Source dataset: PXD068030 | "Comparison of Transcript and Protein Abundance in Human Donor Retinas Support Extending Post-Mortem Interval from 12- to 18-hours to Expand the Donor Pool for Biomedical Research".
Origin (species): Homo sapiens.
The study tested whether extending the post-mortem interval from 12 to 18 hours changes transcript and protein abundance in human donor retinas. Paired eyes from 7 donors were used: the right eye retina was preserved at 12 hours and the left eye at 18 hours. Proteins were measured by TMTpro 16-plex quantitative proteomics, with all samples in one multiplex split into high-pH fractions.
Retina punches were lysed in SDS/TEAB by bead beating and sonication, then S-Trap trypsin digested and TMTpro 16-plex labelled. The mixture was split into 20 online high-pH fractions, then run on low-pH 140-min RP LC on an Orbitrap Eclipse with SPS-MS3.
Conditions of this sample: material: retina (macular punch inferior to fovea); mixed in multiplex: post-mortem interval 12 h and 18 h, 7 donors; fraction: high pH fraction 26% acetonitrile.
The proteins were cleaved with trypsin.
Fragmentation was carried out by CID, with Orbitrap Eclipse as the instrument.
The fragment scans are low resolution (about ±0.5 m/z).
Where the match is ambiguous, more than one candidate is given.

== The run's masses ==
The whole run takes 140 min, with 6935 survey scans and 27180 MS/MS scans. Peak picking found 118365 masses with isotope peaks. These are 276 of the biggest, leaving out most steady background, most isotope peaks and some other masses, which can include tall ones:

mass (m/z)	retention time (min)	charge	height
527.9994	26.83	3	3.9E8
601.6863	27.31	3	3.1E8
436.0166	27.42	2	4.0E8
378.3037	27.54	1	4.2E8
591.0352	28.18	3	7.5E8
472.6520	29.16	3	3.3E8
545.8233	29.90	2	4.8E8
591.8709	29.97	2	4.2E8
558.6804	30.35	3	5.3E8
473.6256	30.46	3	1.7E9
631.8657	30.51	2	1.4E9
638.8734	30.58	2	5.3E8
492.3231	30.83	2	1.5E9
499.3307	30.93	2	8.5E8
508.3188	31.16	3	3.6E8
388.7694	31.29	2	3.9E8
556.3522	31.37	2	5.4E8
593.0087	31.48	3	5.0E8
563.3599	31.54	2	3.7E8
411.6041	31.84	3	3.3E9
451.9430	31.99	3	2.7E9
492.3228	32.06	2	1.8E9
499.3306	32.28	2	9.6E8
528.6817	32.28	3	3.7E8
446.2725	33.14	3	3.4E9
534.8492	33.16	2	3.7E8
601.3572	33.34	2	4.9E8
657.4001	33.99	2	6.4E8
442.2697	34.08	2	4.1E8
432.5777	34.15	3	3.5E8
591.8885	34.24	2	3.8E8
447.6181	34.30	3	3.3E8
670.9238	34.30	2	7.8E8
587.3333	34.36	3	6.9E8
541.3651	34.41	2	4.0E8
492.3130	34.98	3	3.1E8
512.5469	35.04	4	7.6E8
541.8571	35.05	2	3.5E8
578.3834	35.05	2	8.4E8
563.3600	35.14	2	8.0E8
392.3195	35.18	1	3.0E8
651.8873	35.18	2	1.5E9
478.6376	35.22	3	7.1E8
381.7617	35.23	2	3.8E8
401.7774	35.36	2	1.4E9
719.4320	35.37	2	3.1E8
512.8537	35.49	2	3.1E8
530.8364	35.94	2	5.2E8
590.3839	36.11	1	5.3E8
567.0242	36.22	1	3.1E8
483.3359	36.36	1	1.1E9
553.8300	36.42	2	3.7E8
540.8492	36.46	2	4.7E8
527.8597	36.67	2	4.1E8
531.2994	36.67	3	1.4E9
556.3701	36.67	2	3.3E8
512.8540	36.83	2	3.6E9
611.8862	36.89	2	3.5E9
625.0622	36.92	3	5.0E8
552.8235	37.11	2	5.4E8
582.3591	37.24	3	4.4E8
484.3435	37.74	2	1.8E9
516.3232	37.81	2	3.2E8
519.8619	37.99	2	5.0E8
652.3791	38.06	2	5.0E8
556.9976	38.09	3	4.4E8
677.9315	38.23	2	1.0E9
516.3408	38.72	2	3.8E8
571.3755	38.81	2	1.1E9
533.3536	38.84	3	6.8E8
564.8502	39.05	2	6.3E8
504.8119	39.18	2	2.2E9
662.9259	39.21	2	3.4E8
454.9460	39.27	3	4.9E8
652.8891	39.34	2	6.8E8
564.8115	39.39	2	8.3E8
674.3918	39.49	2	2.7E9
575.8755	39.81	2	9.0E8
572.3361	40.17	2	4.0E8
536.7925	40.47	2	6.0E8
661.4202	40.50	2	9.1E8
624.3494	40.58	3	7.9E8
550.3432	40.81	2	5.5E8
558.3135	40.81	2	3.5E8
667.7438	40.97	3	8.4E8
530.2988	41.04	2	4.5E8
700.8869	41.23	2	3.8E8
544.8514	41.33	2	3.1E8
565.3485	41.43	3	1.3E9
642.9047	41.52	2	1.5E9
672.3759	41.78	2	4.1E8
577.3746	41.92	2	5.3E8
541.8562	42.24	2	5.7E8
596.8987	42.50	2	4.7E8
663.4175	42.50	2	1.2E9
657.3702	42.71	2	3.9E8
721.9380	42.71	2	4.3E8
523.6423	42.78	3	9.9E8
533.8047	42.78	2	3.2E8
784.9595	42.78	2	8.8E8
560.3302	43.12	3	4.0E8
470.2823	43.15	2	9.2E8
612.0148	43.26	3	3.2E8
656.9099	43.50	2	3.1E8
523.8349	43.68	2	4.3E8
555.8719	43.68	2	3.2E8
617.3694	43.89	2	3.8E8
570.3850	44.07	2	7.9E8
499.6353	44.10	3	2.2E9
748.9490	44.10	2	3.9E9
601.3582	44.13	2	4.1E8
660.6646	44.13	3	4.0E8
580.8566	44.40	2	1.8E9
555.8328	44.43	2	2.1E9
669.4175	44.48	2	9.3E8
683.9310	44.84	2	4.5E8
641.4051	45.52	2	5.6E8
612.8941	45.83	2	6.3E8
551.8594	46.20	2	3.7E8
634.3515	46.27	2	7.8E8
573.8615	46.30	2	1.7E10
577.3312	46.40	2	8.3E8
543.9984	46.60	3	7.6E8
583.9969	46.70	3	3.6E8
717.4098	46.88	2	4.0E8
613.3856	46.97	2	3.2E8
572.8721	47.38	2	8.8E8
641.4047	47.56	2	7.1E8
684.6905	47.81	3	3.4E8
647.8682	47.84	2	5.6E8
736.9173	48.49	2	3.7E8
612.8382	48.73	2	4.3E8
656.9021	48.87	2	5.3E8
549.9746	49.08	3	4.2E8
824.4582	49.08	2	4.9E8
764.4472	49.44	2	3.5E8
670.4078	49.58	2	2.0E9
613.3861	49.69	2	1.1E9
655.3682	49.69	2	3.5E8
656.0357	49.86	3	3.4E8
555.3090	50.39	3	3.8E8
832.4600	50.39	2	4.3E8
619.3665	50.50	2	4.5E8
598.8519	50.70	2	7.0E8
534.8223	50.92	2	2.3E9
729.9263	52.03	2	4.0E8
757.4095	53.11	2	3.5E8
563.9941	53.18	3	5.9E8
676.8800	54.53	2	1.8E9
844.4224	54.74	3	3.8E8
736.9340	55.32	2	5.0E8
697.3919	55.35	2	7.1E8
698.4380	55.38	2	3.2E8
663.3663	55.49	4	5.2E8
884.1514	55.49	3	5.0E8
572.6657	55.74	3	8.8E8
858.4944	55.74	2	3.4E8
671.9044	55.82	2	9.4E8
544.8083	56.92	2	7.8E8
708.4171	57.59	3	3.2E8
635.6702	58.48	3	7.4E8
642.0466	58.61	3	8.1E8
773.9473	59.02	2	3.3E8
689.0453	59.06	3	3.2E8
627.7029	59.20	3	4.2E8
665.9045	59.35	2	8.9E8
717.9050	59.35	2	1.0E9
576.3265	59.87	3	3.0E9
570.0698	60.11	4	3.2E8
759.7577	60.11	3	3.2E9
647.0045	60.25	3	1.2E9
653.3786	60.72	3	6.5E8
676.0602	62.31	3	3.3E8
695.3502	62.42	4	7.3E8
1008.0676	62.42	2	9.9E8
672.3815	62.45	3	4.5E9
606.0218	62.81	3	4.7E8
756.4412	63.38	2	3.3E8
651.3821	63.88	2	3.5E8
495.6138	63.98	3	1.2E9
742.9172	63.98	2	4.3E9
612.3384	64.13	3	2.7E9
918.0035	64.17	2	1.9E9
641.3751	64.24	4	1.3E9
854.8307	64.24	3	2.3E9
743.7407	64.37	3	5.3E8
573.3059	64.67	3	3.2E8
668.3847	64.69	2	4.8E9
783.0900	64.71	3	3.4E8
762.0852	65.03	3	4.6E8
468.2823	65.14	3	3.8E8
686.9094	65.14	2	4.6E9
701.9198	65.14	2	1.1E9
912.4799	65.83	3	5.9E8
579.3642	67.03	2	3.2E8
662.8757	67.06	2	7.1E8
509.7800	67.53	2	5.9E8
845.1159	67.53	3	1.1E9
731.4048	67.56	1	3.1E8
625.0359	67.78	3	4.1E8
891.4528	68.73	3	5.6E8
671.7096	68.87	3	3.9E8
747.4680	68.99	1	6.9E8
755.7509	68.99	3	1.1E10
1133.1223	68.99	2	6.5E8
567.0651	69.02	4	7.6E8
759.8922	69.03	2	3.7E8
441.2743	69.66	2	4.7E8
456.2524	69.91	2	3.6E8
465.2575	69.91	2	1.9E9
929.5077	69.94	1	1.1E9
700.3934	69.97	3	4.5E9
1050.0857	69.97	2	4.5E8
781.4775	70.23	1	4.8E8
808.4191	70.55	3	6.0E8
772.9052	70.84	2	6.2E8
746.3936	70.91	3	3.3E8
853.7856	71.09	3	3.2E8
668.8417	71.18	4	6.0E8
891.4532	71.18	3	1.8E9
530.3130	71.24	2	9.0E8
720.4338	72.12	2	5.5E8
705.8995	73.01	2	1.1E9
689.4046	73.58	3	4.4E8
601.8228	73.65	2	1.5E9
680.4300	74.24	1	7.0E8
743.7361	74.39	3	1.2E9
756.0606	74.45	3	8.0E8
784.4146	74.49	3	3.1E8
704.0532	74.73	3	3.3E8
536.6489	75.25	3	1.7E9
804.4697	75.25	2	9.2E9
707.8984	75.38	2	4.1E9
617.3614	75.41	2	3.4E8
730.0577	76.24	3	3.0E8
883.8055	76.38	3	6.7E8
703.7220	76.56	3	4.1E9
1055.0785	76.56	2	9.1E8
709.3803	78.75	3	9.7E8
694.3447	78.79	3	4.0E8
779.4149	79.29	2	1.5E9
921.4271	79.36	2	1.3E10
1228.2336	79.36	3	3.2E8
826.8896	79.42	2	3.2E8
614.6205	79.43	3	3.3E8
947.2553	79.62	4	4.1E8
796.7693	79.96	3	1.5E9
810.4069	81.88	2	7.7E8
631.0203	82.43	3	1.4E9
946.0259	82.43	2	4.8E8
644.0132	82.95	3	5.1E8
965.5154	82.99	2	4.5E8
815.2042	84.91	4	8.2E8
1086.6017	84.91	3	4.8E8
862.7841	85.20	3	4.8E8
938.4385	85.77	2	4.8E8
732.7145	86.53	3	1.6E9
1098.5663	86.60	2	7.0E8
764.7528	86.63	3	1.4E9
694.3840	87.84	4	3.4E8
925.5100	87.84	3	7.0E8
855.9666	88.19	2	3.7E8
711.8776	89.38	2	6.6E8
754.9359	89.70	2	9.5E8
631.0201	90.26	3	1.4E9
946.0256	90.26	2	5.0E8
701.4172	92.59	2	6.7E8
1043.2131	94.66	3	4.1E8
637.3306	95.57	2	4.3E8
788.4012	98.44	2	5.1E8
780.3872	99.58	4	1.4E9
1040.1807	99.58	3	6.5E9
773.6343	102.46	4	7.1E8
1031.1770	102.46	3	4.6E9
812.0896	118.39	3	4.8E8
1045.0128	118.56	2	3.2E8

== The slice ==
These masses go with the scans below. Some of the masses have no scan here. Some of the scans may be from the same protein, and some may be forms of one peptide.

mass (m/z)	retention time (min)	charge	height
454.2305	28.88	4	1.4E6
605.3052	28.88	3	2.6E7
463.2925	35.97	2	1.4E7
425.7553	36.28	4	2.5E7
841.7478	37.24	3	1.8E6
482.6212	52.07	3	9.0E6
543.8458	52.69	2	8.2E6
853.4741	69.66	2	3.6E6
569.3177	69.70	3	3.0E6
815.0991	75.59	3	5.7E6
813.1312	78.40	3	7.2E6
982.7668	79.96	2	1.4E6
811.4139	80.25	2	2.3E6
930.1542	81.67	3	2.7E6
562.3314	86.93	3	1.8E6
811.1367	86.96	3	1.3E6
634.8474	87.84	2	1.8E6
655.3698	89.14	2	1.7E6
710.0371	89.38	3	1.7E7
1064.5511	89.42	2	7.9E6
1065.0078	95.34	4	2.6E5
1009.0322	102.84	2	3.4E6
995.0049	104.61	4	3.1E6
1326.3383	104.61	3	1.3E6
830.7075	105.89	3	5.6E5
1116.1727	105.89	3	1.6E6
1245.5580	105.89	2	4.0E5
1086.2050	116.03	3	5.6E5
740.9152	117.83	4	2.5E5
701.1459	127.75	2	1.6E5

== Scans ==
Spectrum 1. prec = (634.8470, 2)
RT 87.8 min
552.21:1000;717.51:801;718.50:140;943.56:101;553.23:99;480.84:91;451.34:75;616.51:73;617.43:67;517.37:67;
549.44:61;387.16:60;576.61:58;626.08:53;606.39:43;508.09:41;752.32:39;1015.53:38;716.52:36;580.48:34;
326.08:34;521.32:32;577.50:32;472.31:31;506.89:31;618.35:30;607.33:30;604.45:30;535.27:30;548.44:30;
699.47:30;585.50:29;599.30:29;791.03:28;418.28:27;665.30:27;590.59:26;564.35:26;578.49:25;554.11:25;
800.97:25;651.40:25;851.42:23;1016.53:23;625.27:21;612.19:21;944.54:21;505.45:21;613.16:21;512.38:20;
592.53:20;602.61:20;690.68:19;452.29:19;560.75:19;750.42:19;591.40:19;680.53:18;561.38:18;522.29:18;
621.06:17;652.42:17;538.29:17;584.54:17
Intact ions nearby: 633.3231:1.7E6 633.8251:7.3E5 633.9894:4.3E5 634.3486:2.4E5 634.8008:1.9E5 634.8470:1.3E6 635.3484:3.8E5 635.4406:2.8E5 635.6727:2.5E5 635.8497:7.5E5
Peptide call: [+304.2071]-IVSLPEC[+57.0215]F (very strong, 98%)
Fragment annotation: 326.08 is y2; 418.28 is b1; 517.37 is b2; 552.21 is y4; 553.23 is y4 iso1; 604.45 is b3; 665.30 is y5; 699.47 is b4-H2O; 717.51 is b4; 718.50 is b4 iso1; 752.32 is y6; 851.42 is y7; 943.56 is b6; 944.54 is b6 iso1

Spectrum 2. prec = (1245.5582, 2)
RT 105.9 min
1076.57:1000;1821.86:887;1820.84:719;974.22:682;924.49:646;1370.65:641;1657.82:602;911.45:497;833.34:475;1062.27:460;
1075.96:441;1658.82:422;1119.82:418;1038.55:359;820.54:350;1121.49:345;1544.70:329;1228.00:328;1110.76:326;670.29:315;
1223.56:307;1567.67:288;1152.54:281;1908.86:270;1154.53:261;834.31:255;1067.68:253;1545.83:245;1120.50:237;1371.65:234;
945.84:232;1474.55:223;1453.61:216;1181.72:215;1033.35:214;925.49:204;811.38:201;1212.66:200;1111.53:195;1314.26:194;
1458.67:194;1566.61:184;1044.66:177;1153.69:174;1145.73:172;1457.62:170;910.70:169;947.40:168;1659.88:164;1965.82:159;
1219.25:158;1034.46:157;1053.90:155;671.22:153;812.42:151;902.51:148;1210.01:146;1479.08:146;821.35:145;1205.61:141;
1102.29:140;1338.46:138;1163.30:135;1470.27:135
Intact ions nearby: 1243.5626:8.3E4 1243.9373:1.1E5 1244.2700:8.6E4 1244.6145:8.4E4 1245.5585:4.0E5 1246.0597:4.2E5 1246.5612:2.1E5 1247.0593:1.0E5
Peptide call: [+304.2071]-EDDFLNNAM[+15.9949]SSLYSGWSSF (very strong, 99%)
Fragment annotation: 670.29 is y6; 671.22 is y6 iso1; 811.38 is b4; 833.34 is y7; 834.31 is y7 iso1; 924.49 is b5; 925.49 is b5 iso1; 1033.35 is y9; 1034.46 is y9 iso1; 1038.55 is b6; 1120.50 is y10; 1152.54 is b7; 1153.69 is b7 iso1; 1205.61 is b8-H2O; 1223.56 is b8; 1338.46 is y12; 1370.65 is b9; 1371.65 is b9 iso1; 1457.62 is b10; 1458.67 is b10 iso1; 1544.70 is b11; 1545.83 is b11 iso1; 1566.61 is y14; 1657.82 is b12; 1658.82 is b12 iso1; 1820.84 is b13; 1821.86 is b13 iso1

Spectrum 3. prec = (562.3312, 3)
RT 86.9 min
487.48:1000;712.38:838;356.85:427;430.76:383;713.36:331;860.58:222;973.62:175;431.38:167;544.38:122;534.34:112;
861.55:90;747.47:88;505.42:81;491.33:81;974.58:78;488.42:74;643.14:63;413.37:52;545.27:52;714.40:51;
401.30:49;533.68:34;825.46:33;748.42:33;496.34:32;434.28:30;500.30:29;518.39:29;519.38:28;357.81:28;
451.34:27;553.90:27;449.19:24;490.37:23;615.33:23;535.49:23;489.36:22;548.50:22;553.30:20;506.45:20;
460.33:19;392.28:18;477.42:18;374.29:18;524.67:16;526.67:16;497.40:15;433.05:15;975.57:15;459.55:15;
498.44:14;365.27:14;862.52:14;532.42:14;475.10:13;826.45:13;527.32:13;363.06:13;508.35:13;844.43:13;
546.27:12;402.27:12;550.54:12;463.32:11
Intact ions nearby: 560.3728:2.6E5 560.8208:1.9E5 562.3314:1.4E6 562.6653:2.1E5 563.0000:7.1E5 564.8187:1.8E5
Peptide call: [+304.2071]-LISELLPDVPER (very strong, 99%)
Fragment annotation: 356.85 is y6^2+; 401.30 is y3; 402.27 is y3 iso1; 413.37 is y7^2+; 430.76 is b5^2+; 487.48 is b6^2+; 500.30 is y4; 534.34 is y9^2+; 615.33 is y5; 712.38 is y6; 713.36 is y6 iso1; 747.47 is b4; 748.42 is b4 iso1; 825.46 is y7; 826.45 is y7 iso1; 860.58 is b5; 861.55 is b5 iso1; 973.62 is b6; 974.58 is b6 iso1

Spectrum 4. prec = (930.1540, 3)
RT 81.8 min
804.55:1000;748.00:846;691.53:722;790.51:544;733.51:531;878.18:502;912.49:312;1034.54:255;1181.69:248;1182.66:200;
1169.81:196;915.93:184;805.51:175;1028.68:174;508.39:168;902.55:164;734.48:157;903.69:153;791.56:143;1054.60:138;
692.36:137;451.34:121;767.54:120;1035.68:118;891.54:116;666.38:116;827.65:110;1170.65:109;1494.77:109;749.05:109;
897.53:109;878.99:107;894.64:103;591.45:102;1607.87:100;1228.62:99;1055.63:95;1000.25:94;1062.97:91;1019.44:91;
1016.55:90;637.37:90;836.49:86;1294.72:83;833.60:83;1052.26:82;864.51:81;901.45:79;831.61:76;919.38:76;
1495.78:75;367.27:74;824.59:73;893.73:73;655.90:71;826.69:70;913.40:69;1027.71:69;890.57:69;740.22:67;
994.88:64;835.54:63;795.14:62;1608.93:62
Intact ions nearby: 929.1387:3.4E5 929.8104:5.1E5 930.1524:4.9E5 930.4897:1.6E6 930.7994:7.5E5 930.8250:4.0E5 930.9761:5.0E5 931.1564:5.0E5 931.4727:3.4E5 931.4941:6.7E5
Peptide call: [+304.2071]-TC[+57.0215]DPLYQQALLFDEGPQGK[+304.2071] (very strong, 99%)
Fragment annotation: 367.27 is y4^2+; 451.34 is y1; 508.39 is y2; 591.45 is y8^2+; 655.90 is b8^2+; 691.53 is b9^2+; 733.51 is y4; 734.48 is y4 iso1; 740.22 is y11^2+; 748.00 is b10^2+; 790.51 is y5; 791.56 is y5 iso1; 795.14 is y12-H2O^2+; 878.18 is b12^2+; 891.54 is b5; 902.55 is y6-NH3; 1000.25 is b14^2+; 1016.55 is y7-H2O; 1028.68 is b15^2+; 1034.54 is y7; 1035.68 is y7 iso1; 1054.60 is b6 or y16^2+; 1169.81 is b18^2+; 1181.69 is y8; 1294.72 is y9; 1494.77 is b10; 1495.78 is b10 iso1; 1607.87 is b11; 1608.93 is b11 iso1

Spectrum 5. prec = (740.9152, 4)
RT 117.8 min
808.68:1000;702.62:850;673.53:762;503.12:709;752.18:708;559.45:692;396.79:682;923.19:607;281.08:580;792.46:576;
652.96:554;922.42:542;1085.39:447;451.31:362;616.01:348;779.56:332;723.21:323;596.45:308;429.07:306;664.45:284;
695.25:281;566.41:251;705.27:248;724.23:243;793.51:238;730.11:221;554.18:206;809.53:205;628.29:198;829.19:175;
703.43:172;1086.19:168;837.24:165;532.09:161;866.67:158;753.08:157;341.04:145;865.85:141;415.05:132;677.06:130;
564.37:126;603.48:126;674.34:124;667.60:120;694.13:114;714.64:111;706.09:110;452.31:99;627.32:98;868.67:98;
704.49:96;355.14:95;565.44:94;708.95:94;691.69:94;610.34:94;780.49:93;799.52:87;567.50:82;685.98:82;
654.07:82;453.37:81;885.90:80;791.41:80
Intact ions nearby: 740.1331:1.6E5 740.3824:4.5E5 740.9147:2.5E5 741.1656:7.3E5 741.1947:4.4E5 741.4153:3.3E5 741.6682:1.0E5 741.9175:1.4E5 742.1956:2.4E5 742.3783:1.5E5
Peptide call: [+304.2071]-MVEEIGVELVVLDLPDLPEDK[+304.2071] (very strong, 99%)
Fragment annotation: 396.79 is y4^2+; 451.31 is y1; 452.31 is y1 iso1; 559.45 is y7^2+; 566.41 is y2; 567.50 is y2 iso1; 616.01 is y8^2+; 664.45 is b3; 673.53 is y9^2+; 702.62 is b10^2+; 730.11 is y10^2+; 752.18 is b11^2+; 779.56 is y11^2+; 792.46 is y4; 799.52 is b12-H2O^2+; 808.68 is b12^2+; 829.19 is y12^2+; 922.42 is b14^2+; 1085.39 is b17^2+

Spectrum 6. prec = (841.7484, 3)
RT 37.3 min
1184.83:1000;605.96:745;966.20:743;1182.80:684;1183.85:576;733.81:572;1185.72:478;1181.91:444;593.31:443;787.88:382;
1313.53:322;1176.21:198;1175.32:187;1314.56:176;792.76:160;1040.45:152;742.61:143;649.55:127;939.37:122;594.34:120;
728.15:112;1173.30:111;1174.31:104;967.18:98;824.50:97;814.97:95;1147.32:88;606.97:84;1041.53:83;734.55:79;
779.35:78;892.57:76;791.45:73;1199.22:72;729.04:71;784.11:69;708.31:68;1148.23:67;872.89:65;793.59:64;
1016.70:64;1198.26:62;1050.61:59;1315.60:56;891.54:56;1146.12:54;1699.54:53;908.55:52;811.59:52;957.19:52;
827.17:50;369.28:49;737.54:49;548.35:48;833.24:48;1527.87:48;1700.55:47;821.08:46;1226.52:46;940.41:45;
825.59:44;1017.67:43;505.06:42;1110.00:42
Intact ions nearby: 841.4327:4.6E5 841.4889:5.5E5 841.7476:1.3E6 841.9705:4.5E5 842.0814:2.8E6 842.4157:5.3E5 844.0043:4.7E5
Peptide call: [+304.2071]-K[+304.2071]SPSSDSWTC[+57.0215]ADTSTER (very strong, 99%)
Fragment annotation: 369.28 is b1^2+; 505.06 is b4^2+; 548.35 is b5^2+; 593.31 is y5; 594.34 is y5 iso1; 605.96 is b6^2+; 649.55 is b7^2+; 708.31 is y6; 737.54 is b1; 742.61 is b8^2+; 779.35 is y7; 784.11 is b9-H2O^2+; 792.76 is y14-H2O^2+ or b9^2+; 824.50 is b2; 825.59 is b2 iso1; 872.89 is b10^2+; 908.55 is b11^2+; 939.37 is y8; 940.41 is y8 iso1; 966.20 is b12^2+; 1016.70 is b13^2+; 1040.45 is y9; 1041.53 is y9 iso1; 1175.32 is b16^2+; 1226.52 is y10; 1313.53 is y11; 1314.56 is y11 iso1; 1699.54 is y15; 1700.55 is y15 iso1

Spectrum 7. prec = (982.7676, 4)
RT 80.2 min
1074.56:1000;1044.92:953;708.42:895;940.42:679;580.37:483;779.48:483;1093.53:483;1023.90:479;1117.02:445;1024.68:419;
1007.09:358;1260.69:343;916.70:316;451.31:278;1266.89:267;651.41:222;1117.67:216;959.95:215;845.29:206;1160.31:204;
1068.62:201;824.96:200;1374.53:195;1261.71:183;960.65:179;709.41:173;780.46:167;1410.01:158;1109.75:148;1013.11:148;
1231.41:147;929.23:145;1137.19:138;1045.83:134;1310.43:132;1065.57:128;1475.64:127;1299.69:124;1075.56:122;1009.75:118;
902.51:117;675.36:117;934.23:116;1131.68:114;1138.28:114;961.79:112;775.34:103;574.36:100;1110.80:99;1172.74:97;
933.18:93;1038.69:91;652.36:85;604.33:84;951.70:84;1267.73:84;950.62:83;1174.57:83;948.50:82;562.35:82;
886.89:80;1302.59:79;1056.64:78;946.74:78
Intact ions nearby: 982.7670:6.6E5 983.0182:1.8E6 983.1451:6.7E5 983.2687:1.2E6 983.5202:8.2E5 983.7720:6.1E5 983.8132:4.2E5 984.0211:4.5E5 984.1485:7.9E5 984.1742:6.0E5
Peptide call: [+304.2071]-EVELNELEPEK[+304.2071]QPMN[+0.9840]AASGAAMSLAGAEK[+304.2071] (moderate, 65%); or [+304.2071]-EVELNELEPEK[+304.2071]Q[+0.9840]PMNAASGAAMSLAGAEK[+304.2071] (very weak, 10%); or [+304.2071]-EVELN[+0.9840]ELEPEK[+304.2071]QPMNAASGAAMSLAGAEK[+304.2071] (very weak, 10%)
The site of the modification is ambiguous.
Fragment annotation (top candidate): 451.31 is y1; 562.35 is y2-H2O; 580.37 is y2; 651.41 is y3; 652.36 is y3 iso1; 708.42 is y4; 709.41 is y4 iso1; 775.34 is b4; 779.48 is y5; 780.46 is y5 iso1; 959.95 is b11^2+; 1023.90 is b12^2+; 1131.68 is b7; 1231.41 is b16^2+; 1260.69 is b8; 1261.71 is b8 iso1; 1266.89 is b17^2+; 1310.43 is b18^2+; 1374.53 is b20^2+; 1410.01 is b21^2+

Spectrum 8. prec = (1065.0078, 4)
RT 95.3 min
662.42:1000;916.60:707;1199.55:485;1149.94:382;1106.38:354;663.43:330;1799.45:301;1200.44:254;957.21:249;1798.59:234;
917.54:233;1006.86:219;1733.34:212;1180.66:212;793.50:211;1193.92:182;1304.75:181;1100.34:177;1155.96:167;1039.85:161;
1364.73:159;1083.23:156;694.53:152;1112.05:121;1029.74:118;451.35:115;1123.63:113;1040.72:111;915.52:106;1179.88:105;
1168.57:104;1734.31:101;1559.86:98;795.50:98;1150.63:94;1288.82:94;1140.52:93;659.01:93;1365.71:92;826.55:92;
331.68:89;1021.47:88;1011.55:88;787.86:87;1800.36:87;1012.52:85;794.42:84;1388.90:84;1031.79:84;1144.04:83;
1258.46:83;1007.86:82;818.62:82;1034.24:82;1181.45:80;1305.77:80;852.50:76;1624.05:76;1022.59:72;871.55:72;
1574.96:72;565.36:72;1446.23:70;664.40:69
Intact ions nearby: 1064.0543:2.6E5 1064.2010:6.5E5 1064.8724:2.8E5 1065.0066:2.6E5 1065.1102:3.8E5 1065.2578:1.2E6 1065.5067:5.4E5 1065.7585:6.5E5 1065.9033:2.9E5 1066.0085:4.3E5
Peptide call: [+304.2071]-ALHGEATNSMASDNQPEGMISESLDNLESMMPNK[+304.2071] (strong, 90%)
Fragment annotation: 331.68 is y3^2+; 451.35 is y1; 565.36 is y2; 659.01 is b10^2+; 662.42 is y3; 663.43 is y3 iso1; 694.53 is b11^2+; 793.50 is y4; 795.50 is b13^2+; 852.50 is b14^2+; 916.60 is b15^2+; 1011.55 is y6; 1029.74 is b17^2+; 1100.34 is y17^2+; 1123.63 is b19^2+ or y7-NH3; 1140.52 is y7; 1168.57 is b9-NH3; 1179.88 is b20^2+; 1624.05 is b28^2+; 1798.59 is b31^2+

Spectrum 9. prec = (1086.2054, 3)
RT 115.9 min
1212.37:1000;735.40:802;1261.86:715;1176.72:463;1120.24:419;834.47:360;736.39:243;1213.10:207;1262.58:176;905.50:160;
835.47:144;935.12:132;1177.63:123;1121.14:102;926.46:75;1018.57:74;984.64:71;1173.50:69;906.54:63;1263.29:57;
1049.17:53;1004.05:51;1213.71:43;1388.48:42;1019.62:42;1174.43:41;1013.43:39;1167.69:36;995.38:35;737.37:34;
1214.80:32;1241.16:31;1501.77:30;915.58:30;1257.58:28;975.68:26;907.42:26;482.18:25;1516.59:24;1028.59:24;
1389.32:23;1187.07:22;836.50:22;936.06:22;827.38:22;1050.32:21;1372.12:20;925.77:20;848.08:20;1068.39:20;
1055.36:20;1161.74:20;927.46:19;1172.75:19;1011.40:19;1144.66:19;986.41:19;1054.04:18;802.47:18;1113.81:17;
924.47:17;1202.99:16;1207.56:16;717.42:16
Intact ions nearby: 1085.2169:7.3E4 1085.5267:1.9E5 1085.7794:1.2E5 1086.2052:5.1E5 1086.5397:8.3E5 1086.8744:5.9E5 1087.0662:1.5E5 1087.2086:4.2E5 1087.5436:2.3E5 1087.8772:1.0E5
Peptide call: [+304.2071]-DDYEVSC[+57.0215]PELDQLVEAALAVPGVYGSR (strong, 90%)
Fragment annotation: 482.18 is y4; 735.40 is y7; 736.39 is y7 iso1; 827.38 is b4; 834.47 is y8; 835.47 is y8 iso1; 905.50 is y9; 906.54 is y9 iso1; 926.46 is b5; 927.46 is b5 iso1; 935.12 is b13^2+; 984.64 is b14^2+; 995.38 is b6-H2O; 1013.43 is b6; 1018.57 is y10; 1019.62 is y10 iso1; 1049.17 is b15^2+; 1120.24 is b17^2+; 1167.69 is b18-H2O^2+; 1173.50 is b7; 1174.43 is b7 iso1; 1176.72 is b18^2+; 1212.37 is b19^2+; 1261.86 is b20^2+; 1501.77 is y15

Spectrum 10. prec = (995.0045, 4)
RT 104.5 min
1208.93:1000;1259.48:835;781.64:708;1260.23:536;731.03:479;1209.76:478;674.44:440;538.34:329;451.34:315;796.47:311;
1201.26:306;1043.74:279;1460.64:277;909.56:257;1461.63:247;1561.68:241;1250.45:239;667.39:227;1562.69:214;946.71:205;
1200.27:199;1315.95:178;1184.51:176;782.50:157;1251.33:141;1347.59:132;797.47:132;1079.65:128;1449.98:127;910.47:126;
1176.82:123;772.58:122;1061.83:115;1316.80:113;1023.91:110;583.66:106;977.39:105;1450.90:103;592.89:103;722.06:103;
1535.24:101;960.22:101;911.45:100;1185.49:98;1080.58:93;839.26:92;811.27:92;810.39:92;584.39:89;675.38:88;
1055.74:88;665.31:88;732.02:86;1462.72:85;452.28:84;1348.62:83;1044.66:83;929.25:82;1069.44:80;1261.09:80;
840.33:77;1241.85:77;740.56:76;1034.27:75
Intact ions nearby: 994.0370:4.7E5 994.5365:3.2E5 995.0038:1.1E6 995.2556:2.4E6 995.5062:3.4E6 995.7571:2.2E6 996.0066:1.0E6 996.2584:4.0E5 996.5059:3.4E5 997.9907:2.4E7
Peptide call: [+304.2071]-M[+15.9949]NEDTGTDYITPWQLSQVVDGGGIGIIEESK[+304.2071] (very strong, 99%)
Fragment annotation: 451.34 is y1; 538.34 is y2; 667.39 is y3; 674.44 is b9^2+; 731.03 is b10^2+; 781.64 is b11^2+; 796.47 is y4; 797.47 is y4 iso1; 810.39 is b4; 909.56 is y5; 910.47 is y5 iso1; 946.71 is y16^2+; 1043.74 is b15^2+; 1069.44 is b7; 1079.65 is y7; 1080.58 is y7 iso1; 1184.51 is b8; 1185.49 is b8 iso1; 1208.93 is y20^2+; 1250.45 is b19^2+ or y21-H2O^2+; 1259.48 is y21^2+; 1315.95 is y22^2+; 1347.59 is b9; 1348.62 is b9 iso1; 1449.98 is b24^2+; 1460.64 is b10; 1461.63 is b10 iso1; 1535.24 is b26^2+; 1561.68 is b11; 1562.69 is b11 iso1

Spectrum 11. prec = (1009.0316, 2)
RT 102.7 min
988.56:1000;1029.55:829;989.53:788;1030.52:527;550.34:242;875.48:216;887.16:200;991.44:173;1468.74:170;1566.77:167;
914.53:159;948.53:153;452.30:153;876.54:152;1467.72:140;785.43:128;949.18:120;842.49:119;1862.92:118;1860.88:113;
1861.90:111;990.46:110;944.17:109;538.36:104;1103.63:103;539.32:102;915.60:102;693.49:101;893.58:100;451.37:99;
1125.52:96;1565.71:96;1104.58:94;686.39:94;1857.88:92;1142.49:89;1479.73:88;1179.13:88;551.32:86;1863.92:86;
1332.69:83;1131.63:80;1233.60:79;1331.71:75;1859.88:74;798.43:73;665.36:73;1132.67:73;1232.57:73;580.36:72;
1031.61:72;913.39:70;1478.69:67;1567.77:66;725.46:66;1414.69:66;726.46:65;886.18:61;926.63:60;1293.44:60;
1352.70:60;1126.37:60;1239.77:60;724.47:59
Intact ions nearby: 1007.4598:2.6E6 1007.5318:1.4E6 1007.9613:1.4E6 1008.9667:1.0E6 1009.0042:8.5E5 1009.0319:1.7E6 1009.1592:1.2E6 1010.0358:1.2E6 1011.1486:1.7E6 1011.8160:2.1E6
Peptide call: no reliable match

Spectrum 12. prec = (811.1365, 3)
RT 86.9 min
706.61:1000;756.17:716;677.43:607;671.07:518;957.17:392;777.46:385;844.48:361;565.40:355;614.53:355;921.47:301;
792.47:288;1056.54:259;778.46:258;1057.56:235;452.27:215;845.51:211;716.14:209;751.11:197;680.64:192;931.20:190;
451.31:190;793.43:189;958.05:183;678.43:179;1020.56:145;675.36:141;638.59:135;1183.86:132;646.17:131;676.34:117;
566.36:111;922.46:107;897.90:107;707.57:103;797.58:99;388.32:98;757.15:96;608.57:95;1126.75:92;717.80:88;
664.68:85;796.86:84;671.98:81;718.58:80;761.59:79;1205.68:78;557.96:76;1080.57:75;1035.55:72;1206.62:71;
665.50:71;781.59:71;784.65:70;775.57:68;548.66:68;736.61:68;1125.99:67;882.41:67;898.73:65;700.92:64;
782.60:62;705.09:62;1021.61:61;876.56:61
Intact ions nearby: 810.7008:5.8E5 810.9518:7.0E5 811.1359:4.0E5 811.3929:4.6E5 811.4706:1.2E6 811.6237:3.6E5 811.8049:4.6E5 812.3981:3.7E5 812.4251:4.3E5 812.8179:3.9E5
Peptide call: [+304.2071]-EQIPAGTLLLAVEDPEK[+304.2071] (strong, 90%)
Fragment annotation: 451.31 is y1; 557.96 is b8^2+; 614.53 is b9^2+; 671.07 is b10^2+; 675.36 is b3; 677.43 is y3; 678.43 is y3 iso1; 706.61 is b11^2+; 716.14 is y10^2+; 756.17 is b12^2+; 792.47 is y4; 793.43 is y4 iso1; 882.41 is b6-H2O; 921.47 is y5; 922.46 is y5 iso1; 1020.56 is y6; 1021.61 is y6 iso1

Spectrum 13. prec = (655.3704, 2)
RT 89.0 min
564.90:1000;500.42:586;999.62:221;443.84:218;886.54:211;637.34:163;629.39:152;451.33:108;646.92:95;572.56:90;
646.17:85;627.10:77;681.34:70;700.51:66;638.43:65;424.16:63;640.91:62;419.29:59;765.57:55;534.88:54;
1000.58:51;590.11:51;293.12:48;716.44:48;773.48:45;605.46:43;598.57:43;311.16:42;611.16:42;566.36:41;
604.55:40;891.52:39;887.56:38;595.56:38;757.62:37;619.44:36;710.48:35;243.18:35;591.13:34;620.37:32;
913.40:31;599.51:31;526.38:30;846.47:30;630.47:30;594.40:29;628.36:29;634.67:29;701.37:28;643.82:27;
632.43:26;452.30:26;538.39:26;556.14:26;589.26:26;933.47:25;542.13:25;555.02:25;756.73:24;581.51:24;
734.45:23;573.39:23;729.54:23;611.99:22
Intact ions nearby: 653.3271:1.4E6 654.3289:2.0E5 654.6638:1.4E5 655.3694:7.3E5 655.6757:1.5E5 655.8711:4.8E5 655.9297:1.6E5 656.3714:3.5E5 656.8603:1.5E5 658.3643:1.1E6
Peptide call: [+304.2071]-NPISGLLEY (very strong, 99%)
Fragment annotation: 293.12 is y2-H2O; 311.16 is y2; 419.29 is b1; 424.16 is y3; 594.40 is y5; 629.39 is b3; 630.47 is b3 iso1; 646.17 is prec-H2O^2+; 681.34 is y6; 716.44 is b4; 773.48 is b5; 886.54 is b6; 887.56 is b6 iso1; 891.52 is y8; 999.62 is b7; 1000.58 is b7 iso1

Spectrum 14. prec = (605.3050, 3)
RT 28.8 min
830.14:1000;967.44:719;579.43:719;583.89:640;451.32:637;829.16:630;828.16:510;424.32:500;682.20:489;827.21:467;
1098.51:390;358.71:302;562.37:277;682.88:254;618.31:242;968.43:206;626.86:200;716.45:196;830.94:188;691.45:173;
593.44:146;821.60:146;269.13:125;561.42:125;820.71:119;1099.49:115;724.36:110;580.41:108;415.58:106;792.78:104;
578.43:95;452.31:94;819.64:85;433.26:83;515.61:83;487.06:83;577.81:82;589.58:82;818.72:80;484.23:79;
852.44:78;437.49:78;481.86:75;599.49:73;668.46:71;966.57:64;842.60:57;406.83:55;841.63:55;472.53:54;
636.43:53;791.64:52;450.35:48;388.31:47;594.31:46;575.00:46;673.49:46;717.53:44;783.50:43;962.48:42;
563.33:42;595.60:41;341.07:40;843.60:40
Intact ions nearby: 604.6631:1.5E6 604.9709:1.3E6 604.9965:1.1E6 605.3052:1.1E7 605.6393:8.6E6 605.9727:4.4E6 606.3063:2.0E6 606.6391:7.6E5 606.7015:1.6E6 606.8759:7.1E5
Peptide call: [+304.2071]-QC[+57.0215]MQDMHQK[+304.2071] (very strong, 99%)
Fragment annotation: 358.71 is y3^2+; 424.32 is y4^2+; 433.26 is b1; 451.32 is y1; 452.31 is y1 iso1; 481.86 is y5^2+; 484.23 is b5^2+; 561.42 is y2-H2O; 562.37 is y2-NH3; 563.33 is y2-NH3 iso1; 579.43 is y2; 580.41 is y2 iso1; 593.44 is b2; 594.31 is b2 iso1; 618.31 is b7^2+; 673.49 is b8-H2O^2+; 682.20 is b8^2+; 691.45 is y8^2+; 716.45 is y3; 717.53 is y3 iso1; 724.36 is b3; 852.44 is b4; 962.48 is y5; 967.44 is b5; 968.43 is b5 iso1; 1098.51 is b6; 1099.49 is b6 iso1

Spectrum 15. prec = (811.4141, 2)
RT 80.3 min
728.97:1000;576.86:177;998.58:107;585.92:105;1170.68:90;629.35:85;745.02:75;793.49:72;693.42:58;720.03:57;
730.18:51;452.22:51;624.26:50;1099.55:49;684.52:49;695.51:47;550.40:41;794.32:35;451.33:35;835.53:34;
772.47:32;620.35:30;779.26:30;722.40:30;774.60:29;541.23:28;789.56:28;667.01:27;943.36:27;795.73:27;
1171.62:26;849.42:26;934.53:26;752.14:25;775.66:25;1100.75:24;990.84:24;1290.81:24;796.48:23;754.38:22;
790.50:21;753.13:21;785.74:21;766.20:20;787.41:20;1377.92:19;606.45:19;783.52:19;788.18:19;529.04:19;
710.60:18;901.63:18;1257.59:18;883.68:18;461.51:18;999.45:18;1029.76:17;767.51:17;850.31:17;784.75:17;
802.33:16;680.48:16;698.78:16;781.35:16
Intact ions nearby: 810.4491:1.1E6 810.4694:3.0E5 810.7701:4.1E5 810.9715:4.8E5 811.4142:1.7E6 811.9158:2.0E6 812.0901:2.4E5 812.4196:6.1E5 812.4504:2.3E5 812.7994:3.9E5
Peptide call: [+304.2071]-NATMLYTASQAF (strong, 90%)
Fragment annotation: 452.22 is y4; 624.26 is y6; 722.40 is b4; 835.53 is b5; 998.58 is b6; 999.45 is b6 iso1; 1099.55 is b7; 1100.75 is b7 iso1; 1170.68 is b8; 1171.62 is b8 iso1

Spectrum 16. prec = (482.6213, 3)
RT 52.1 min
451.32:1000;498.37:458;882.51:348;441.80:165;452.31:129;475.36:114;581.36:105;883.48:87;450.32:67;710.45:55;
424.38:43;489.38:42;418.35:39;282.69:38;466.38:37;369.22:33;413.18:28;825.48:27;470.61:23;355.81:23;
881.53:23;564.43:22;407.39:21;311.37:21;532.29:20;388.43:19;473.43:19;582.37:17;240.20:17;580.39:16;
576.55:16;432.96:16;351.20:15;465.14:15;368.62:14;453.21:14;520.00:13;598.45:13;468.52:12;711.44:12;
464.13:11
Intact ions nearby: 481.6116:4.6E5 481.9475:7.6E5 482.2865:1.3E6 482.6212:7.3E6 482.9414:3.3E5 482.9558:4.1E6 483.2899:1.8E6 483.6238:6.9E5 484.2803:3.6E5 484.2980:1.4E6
Peptide call: [+304.2071]-IYEDGIK[+304.2071] (very strong, 99%)
Fragment annotation: 311.37 is y3^2+; 369.22 is y4^2+; 413.18 is b4^2+; 418.35 is b1; 424.38 is y5-H2O^2+; 441.80 is b5^2+; 451.32 is y1; 452.31 is y1 iso1; 489.38 is b6-H2O^2+; 498.37 is b6^2+; 564.43 is y2; 581.36 is b2; 582.37 is b2 iso1; 710.45 is b3; 711.44 is b3 iso1; 825.48 is b4; 882.51 is b5; 883.48 is b5 iso1

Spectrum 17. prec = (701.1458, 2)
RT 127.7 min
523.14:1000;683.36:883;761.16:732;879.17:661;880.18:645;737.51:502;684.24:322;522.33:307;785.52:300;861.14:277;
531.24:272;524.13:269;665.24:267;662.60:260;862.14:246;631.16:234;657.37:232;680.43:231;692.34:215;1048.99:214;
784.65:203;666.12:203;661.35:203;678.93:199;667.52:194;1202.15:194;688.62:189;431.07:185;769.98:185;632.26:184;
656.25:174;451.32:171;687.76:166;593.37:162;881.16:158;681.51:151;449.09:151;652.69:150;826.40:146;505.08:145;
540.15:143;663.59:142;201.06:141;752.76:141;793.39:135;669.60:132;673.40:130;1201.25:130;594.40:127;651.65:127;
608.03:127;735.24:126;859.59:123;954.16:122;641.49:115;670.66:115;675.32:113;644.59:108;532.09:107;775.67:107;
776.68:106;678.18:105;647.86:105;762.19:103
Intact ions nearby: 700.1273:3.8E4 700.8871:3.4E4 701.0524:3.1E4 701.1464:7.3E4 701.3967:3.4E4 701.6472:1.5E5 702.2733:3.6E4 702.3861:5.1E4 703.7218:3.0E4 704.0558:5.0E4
Peptide call: no confident match

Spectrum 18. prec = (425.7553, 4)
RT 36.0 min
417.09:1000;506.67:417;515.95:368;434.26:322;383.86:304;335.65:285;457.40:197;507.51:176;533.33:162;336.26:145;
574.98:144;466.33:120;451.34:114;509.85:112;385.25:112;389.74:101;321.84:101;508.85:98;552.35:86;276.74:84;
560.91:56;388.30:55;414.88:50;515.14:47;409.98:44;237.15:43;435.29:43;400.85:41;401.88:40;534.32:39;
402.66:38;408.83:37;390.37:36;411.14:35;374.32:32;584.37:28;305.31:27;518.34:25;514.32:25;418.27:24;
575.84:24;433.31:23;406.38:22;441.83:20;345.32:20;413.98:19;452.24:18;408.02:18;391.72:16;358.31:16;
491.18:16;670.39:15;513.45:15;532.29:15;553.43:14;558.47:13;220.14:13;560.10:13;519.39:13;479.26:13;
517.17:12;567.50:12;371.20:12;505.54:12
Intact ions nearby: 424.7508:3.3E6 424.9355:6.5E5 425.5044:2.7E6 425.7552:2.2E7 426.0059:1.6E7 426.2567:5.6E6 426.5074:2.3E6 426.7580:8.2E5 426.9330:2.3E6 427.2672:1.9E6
Peptide call: [+304.2071]-EVHVLEHTK[+304.2071] (very strong, 99%)
Fragment annotation: 276.74 is y2^2+; 335.65 is b3^2+; 383.86 is b7^3+; 385.25 is b4^2+; 409.98 is y4^2+; 434.26 is b1; 435.29 is b1 iso1; 451.34 is y1; 452.24 is y1 iso1; 457.40 is y5-H2O^2+; 466.33 is y5^2+; 506.67 is b6^2+; 515.95 is y6^2+; 533.33 is b2; 552.35 is y2; 553.43 is y2 iso1; 574.98 is b7^2+; 584.37 is y7^2+

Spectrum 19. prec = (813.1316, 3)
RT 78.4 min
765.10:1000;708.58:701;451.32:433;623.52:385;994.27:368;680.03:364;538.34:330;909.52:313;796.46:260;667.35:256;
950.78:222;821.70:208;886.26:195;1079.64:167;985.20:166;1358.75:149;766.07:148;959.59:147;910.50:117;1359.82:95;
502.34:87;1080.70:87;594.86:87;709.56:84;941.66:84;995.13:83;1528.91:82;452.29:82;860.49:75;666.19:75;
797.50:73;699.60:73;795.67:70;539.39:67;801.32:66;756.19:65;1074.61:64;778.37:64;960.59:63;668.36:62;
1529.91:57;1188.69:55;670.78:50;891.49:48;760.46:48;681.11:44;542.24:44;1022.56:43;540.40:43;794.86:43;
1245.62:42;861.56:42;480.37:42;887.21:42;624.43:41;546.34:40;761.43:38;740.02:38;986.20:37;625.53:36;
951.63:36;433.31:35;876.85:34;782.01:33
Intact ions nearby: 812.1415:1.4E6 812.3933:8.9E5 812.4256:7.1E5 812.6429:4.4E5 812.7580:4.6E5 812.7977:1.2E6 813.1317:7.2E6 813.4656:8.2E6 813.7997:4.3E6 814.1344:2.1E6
Against scan 10, the neutral mass is about 1539.62 Da lighter. The peaks in common include that scan's y1, y2, y3, y4, y5 and y7. Shifted by that mass, divided by the ion's charge: scan 10's b24^2+ to 680.03 (b11^2+ here), b26^2+ to 765.10 (b13^2+ here).
Peptide call: [+304.2071]-QLSQVVDGGGIGIIEESK[+304.2071] (very strong, 99%)
Fragment annotation: 451.32 is y1; 452.29 is y1 iso1; 538.34 is y2; 539.39 is y2 iso1; 546.34 is b2; 594.86 is b9^2+; 623.52 is b10^2+; 667.35 is y3; 668.36 is y3 iso1; 680.03 is b11^2+; 708.58 is b12^2+; 740.02 is y12^2+; 765.10 is b13^2+; 778.37 is y4-H2O; 796.46 is y4; 797.50 is y4 iso1; 821.70 is b14^2+; 860.49 is b5; 861.56 is b5 iso1; 886.26 is b15^2+; 891.49 is y5-H2O; 909.52 is y5; 910.50 is y5 iso1; 941.66 is b16-H2O^2+ or b6-H2O; 950.78 is b16^2+; 959.59 is b6; 960.59 is b6 iso1; 985.20 is b17-H2O^2+; 994.27 is b17^2+; 1022.56 is y6; 1074.61 is b7; 1079.64 is y7; 1080.70 is y7 iso1; 1188.69 is b9; 1245.62 is b10; 1358.75 is b11; 1359.82 is b11 iso1; 1528.91 is b13; 1529.91 is b13 iso1

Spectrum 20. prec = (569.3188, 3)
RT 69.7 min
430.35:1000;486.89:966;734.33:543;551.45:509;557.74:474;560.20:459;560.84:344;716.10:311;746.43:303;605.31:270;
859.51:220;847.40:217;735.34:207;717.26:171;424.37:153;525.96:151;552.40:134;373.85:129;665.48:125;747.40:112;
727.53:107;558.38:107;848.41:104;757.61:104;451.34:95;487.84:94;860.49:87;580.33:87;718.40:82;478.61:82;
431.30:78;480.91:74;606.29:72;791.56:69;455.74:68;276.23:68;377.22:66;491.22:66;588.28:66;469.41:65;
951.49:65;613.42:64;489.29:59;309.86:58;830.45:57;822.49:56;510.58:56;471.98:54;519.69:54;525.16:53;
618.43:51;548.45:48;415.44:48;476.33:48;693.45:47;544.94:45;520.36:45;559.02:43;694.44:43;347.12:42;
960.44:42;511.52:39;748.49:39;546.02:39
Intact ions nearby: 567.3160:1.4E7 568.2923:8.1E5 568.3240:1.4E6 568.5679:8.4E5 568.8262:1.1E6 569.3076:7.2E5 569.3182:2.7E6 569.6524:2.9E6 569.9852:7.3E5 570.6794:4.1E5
Peptide call: [+304.2071]-ALEQLLENNTTR (very strong, 99%)
Fragment annotation: 276.23 is y2; 373.85 is b4^2+; 377.22 is y3; 424.37 is y7^2+; 430.35 is b5^2+; 480.91 is y8^2+; 486.89 is b6^2+; 489.29 is b2; 491.22 is y4; 544.94 is y9^2+; 551.45 is b7^2+; 588.28 is y5-NH3; 605.31 is y5; 606.29 is y5 iso1; 618.43 is b3; 665.48 is b9^2+; 716.10 is b10^2+; 734.33 is y6; 735.34 is y6 iso1; 746.43 is b4; 747.40 is b4 iso1; 757.61 is b11-H2O^2+; 847.40 is y7; 848.41 is y7 iso1; 859.51 is b5; 860.49 is b5 iso1; 960.44 is y8

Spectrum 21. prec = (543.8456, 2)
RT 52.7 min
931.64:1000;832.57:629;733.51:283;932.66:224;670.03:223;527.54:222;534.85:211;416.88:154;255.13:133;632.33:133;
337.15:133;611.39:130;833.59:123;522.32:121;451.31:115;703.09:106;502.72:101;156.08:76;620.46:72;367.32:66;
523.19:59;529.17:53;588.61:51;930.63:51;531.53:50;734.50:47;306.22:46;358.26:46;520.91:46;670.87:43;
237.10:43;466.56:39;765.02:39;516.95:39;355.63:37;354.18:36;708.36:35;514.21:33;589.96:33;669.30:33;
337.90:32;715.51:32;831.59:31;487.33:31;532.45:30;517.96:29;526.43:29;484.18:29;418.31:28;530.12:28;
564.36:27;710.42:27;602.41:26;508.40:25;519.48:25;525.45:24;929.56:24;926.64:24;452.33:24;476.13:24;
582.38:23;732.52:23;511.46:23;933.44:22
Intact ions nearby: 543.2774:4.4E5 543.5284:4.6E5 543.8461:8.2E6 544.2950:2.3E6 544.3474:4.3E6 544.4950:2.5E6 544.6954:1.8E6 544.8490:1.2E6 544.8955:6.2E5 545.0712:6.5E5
Peptide call: [+304.2071]-ITTIVVH (very strong, 99%)
Fragment annotation: 156.08 is y1; 255.13 is y2; 354.18 is y3; 418.31 is b1; 519.48 is b2; 534.85 is prec-H2O^2+; 602.41 is b3-H2O; 620.46 is b3; 715.51 is b4-H2O; 733.51 is b4; 734.50 is b4 iso1; 832.57 is b5; 833.59 is b5 iso1; 931.64 is b6; 932.66 is b6 iso1

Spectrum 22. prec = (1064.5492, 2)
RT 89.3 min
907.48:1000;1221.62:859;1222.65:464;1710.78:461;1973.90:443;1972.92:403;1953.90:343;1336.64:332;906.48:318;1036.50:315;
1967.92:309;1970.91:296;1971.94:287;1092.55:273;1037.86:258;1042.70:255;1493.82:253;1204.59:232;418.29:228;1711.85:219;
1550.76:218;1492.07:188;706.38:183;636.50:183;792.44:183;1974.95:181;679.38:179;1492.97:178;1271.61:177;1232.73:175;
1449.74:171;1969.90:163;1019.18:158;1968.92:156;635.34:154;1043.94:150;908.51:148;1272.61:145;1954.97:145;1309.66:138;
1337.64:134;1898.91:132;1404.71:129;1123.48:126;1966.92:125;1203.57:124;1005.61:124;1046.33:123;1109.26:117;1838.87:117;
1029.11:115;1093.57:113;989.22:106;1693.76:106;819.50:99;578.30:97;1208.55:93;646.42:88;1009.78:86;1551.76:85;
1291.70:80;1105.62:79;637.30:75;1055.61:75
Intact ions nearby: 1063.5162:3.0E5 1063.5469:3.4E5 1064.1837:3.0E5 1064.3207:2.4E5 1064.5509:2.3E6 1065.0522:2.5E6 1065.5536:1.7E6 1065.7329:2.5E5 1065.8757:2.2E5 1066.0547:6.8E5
Peptide call: [+304.2071]-LC[+57.0215]TLDESVSLATMIDR (very strong, 99%)
Fragment annotation: 418.29 is b1; 578.30 is b2; 635.34 is y5; 679.38 is b3; 706.38 is y6; 792.44 is b4; 819.50 is y7; 906.48 is y8; 907.48 is b5; 908.51 is b5 iso1; 1005.61 is y9; 1036.50 is b6; 1055.61 is prec-H2O^2+; 1092.55 is y10; 1093.57 is y10 iso1; 1105.62 is b7-H2O; 1123.48 is b7; 1203.57 is y11-H2O; 1204.59 is b8-H2O or y11-NH3; 1221.62 is y11; 1291.70 is b9-H2O; 1309.66 is b9; 1336.64 is y12; 1337.64 is y12 iso1; 1404.71 is b10-H2O; 1449.74 is y13; 1493.82 is b11; 1550.76 is y14; 1551.76 is y14 iso1; 1693.76 is y15-NH3; 1710.78 is y15; 1711.85 is y15 iso1; 1838.87 is b14; 1953.90 is b15; 1954.97 is b15 iso1

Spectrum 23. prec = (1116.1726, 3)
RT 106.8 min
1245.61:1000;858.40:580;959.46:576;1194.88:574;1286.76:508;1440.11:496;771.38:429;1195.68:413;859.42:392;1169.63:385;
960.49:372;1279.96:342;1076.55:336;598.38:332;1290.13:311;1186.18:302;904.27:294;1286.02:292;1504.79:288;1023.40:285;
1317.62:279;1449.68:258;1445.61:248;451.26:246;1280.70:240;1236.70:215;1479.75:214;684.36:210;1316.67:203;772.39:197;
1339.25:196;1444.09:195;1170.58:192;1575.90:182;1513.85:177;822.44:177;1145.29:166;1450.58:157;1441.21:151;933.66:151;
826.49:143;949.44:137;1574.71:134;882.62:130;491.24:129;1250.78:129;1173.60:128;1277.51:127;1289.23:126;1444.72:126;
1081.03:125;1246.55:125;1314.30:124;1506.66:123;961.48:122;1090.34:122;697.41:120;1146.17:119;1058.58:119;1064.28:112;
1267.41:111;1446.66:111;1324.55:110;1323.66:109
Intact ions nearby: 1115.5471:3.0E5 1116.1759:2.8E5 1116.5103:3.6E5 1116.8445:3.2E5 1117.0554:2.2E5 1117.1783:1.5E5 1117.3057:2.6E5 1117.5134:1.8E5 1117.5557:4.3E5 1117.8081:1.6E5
Peptide call: [+304.2071]-SVSFEDSLFEEC[+57.0215]YFEDVTSSNTFFR (very strong, 99%)
Fragment annotation: 451.26 is y3-H2O; 491.24 is b2; 684.36 is y5; 697.41 is a4; 771.38 is y6; 772.39 is y6 iso1; 826.49 is a5; 858.40 is y7; 859.42 is y7 iso1; 949.44 is b13^2+; 959.46 is y8; 960.49 is y8 iso1; 1058.58 is y9; 1145.29 is b16^2+; 1169.63 is b8; 1170.58 is b8 iso1; 1173.60 is y10; 1194.88 is b17^2+; 1316.67 is b9; 1440.11 is b22^2+; 1445.61 is b10; 1446.66 is b10 iso1; 1449.68 is y12; 1450.58 is y12 iso1; 1574.71 is b11

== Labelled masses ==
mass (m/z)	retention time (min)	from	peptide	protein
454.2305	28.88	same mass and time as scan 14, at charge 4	[+304.2071]-QC[+57.0215]MQDMHQK[+304.2071]	PDC
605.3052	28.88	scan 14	[+304.2071]-QC[+57.0215]MQDMHQK[+304.2071]	PDC
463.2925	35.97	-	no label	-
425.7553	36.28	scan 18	[+304.2071]-EVHVLEHTK[+304.2071]	PDC
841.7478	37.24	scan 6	[+304.2071]-K[+304.2071]SPSSDSWTC[+57.0215]ADTSTER	ARFGAP1
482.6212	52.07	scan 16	[+304.2071]-IYEDGIK[+304.2071]	PDC
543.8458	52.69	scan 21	[+304.2071]-ITTIVVH	PDC
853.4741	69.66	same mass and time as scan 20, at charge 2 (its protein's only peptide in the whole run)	[+304.2071]-ALEQLLENNTTR	ZFYVE1 (rests on one peptide)
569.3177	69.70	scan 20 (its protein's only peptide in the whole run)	[+304.2071]-ALEQLLENNTTR	ZFYVE1 (rests on one peptide)
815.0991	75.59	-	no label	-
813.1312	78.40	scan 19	[+304.2071]-QLSQVVDGGGIGIIEESK[+304.2071]	PTGR2
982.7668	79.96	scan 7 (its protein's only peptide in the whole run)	[+304.2071]-EVELNELEPEK[+304.2071]QPMN[+0.9840]AASGAAMSLAGAEK[+304.2071] (site uncertain)	SLC3A2 (rests on one peptide)
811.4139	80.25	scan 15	[+304.2071]-NATMLYTASQAF	CTNNA2
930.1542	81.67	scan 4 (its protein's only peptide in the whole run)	[+304.2071]-TC[+57.0215]DPLYQQALLFDEGPQGK[+304.2071]	RIMS3 (rests on one peptide)
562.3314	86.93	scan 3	[+304.2071]-LISELLPDVPER	SORBS2
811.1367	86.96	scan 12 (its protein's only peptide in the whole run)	[+304.2071]-EQIPAGTLLLAVEDPEK[+304.2071]	FCSK (rests on one peptide)
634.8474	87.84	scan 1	[+304.2071]-IVSLPEC[+57.0215]F	NIT2
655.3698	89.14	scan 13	[+304.2071]-NPISGLLEY	ADAR
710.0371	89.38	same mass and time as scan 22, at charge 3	[+304.2071]-LC[+57.0215]TLDESVSLATMIDR	NIF3L1
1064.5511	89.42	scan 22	[+304.2071]-LC[+57.0215]TLDESVSLATMIDR	NIF3L1
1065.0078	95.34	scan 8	[+304.2071]-ALHGEATNSMASDNQPEGMISESLDNLESMMPNK[+304.2071]	ADAR
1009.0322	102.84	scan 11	no label	-
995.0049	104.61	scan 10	[+304.2071]-M[+15.9949]NEDTGTDYITPWQLSQVVDGGGIGIIEESK[+304.2071]	PTGR2
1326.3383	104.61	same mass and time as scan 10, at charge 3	[+304.2071]-M[+15.9949]NEDTGTDYITPWQLSQVVDGGGIGIIEESK[+304.2071]	PTGR2
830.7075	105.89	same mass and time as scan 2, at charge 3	[+304.2071]-EDDFLNNAM[+15.9949]SSLYSGWSSF	ARFGAP1
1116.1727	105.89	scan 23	[+304.2071]-SVSFEDSLFEEC[+57.0215]YFEDVTSSNTFFR	SV2A
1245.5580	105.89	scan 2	[+304.2071]-EDDFLNNAM[+15.9949]SSLYSGWSSF	ARFGAP1
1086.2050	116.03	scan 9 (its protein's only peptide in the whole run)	[+304.2071]-DDYEVSC[+57.0215]PELDQLVEAALAVPGVYGSR	GALK1 (rests on one peptide)
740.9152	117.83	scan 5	[+304.2071]-MVEEIGVELVVLDLPDLPEDK[+304.2071]	HYOU1
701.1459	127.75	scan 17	no label	-

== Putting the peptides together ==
- Scans 2 and 6: 2 peptides of ADP-ribosylation factor GTPase-activating protein 1 (ARFGAP1, Q8N6T3). These scans cover residues 196-214 and 342-358 of its 406 residues.
- Scans 8 and 13: 2 peptides of Double-stranded RNA-specific adenosine deaminase (ADAR, P55265). These scans cover residues 503-511 and 679-712 of its 1226 residues.
- Scans 10 and 19: 2 peptides of Prostaglandin reductase 2 (PTGR2, Q8N8N7). These scans cover residues 56-86 of its 351 residues.
- Scans 14, 16, 18 and 21: 4 peptides of Phosducin (PDC, P20941). These scans cover residues 96-104, 133-146 and 231-239 of its 246 residues.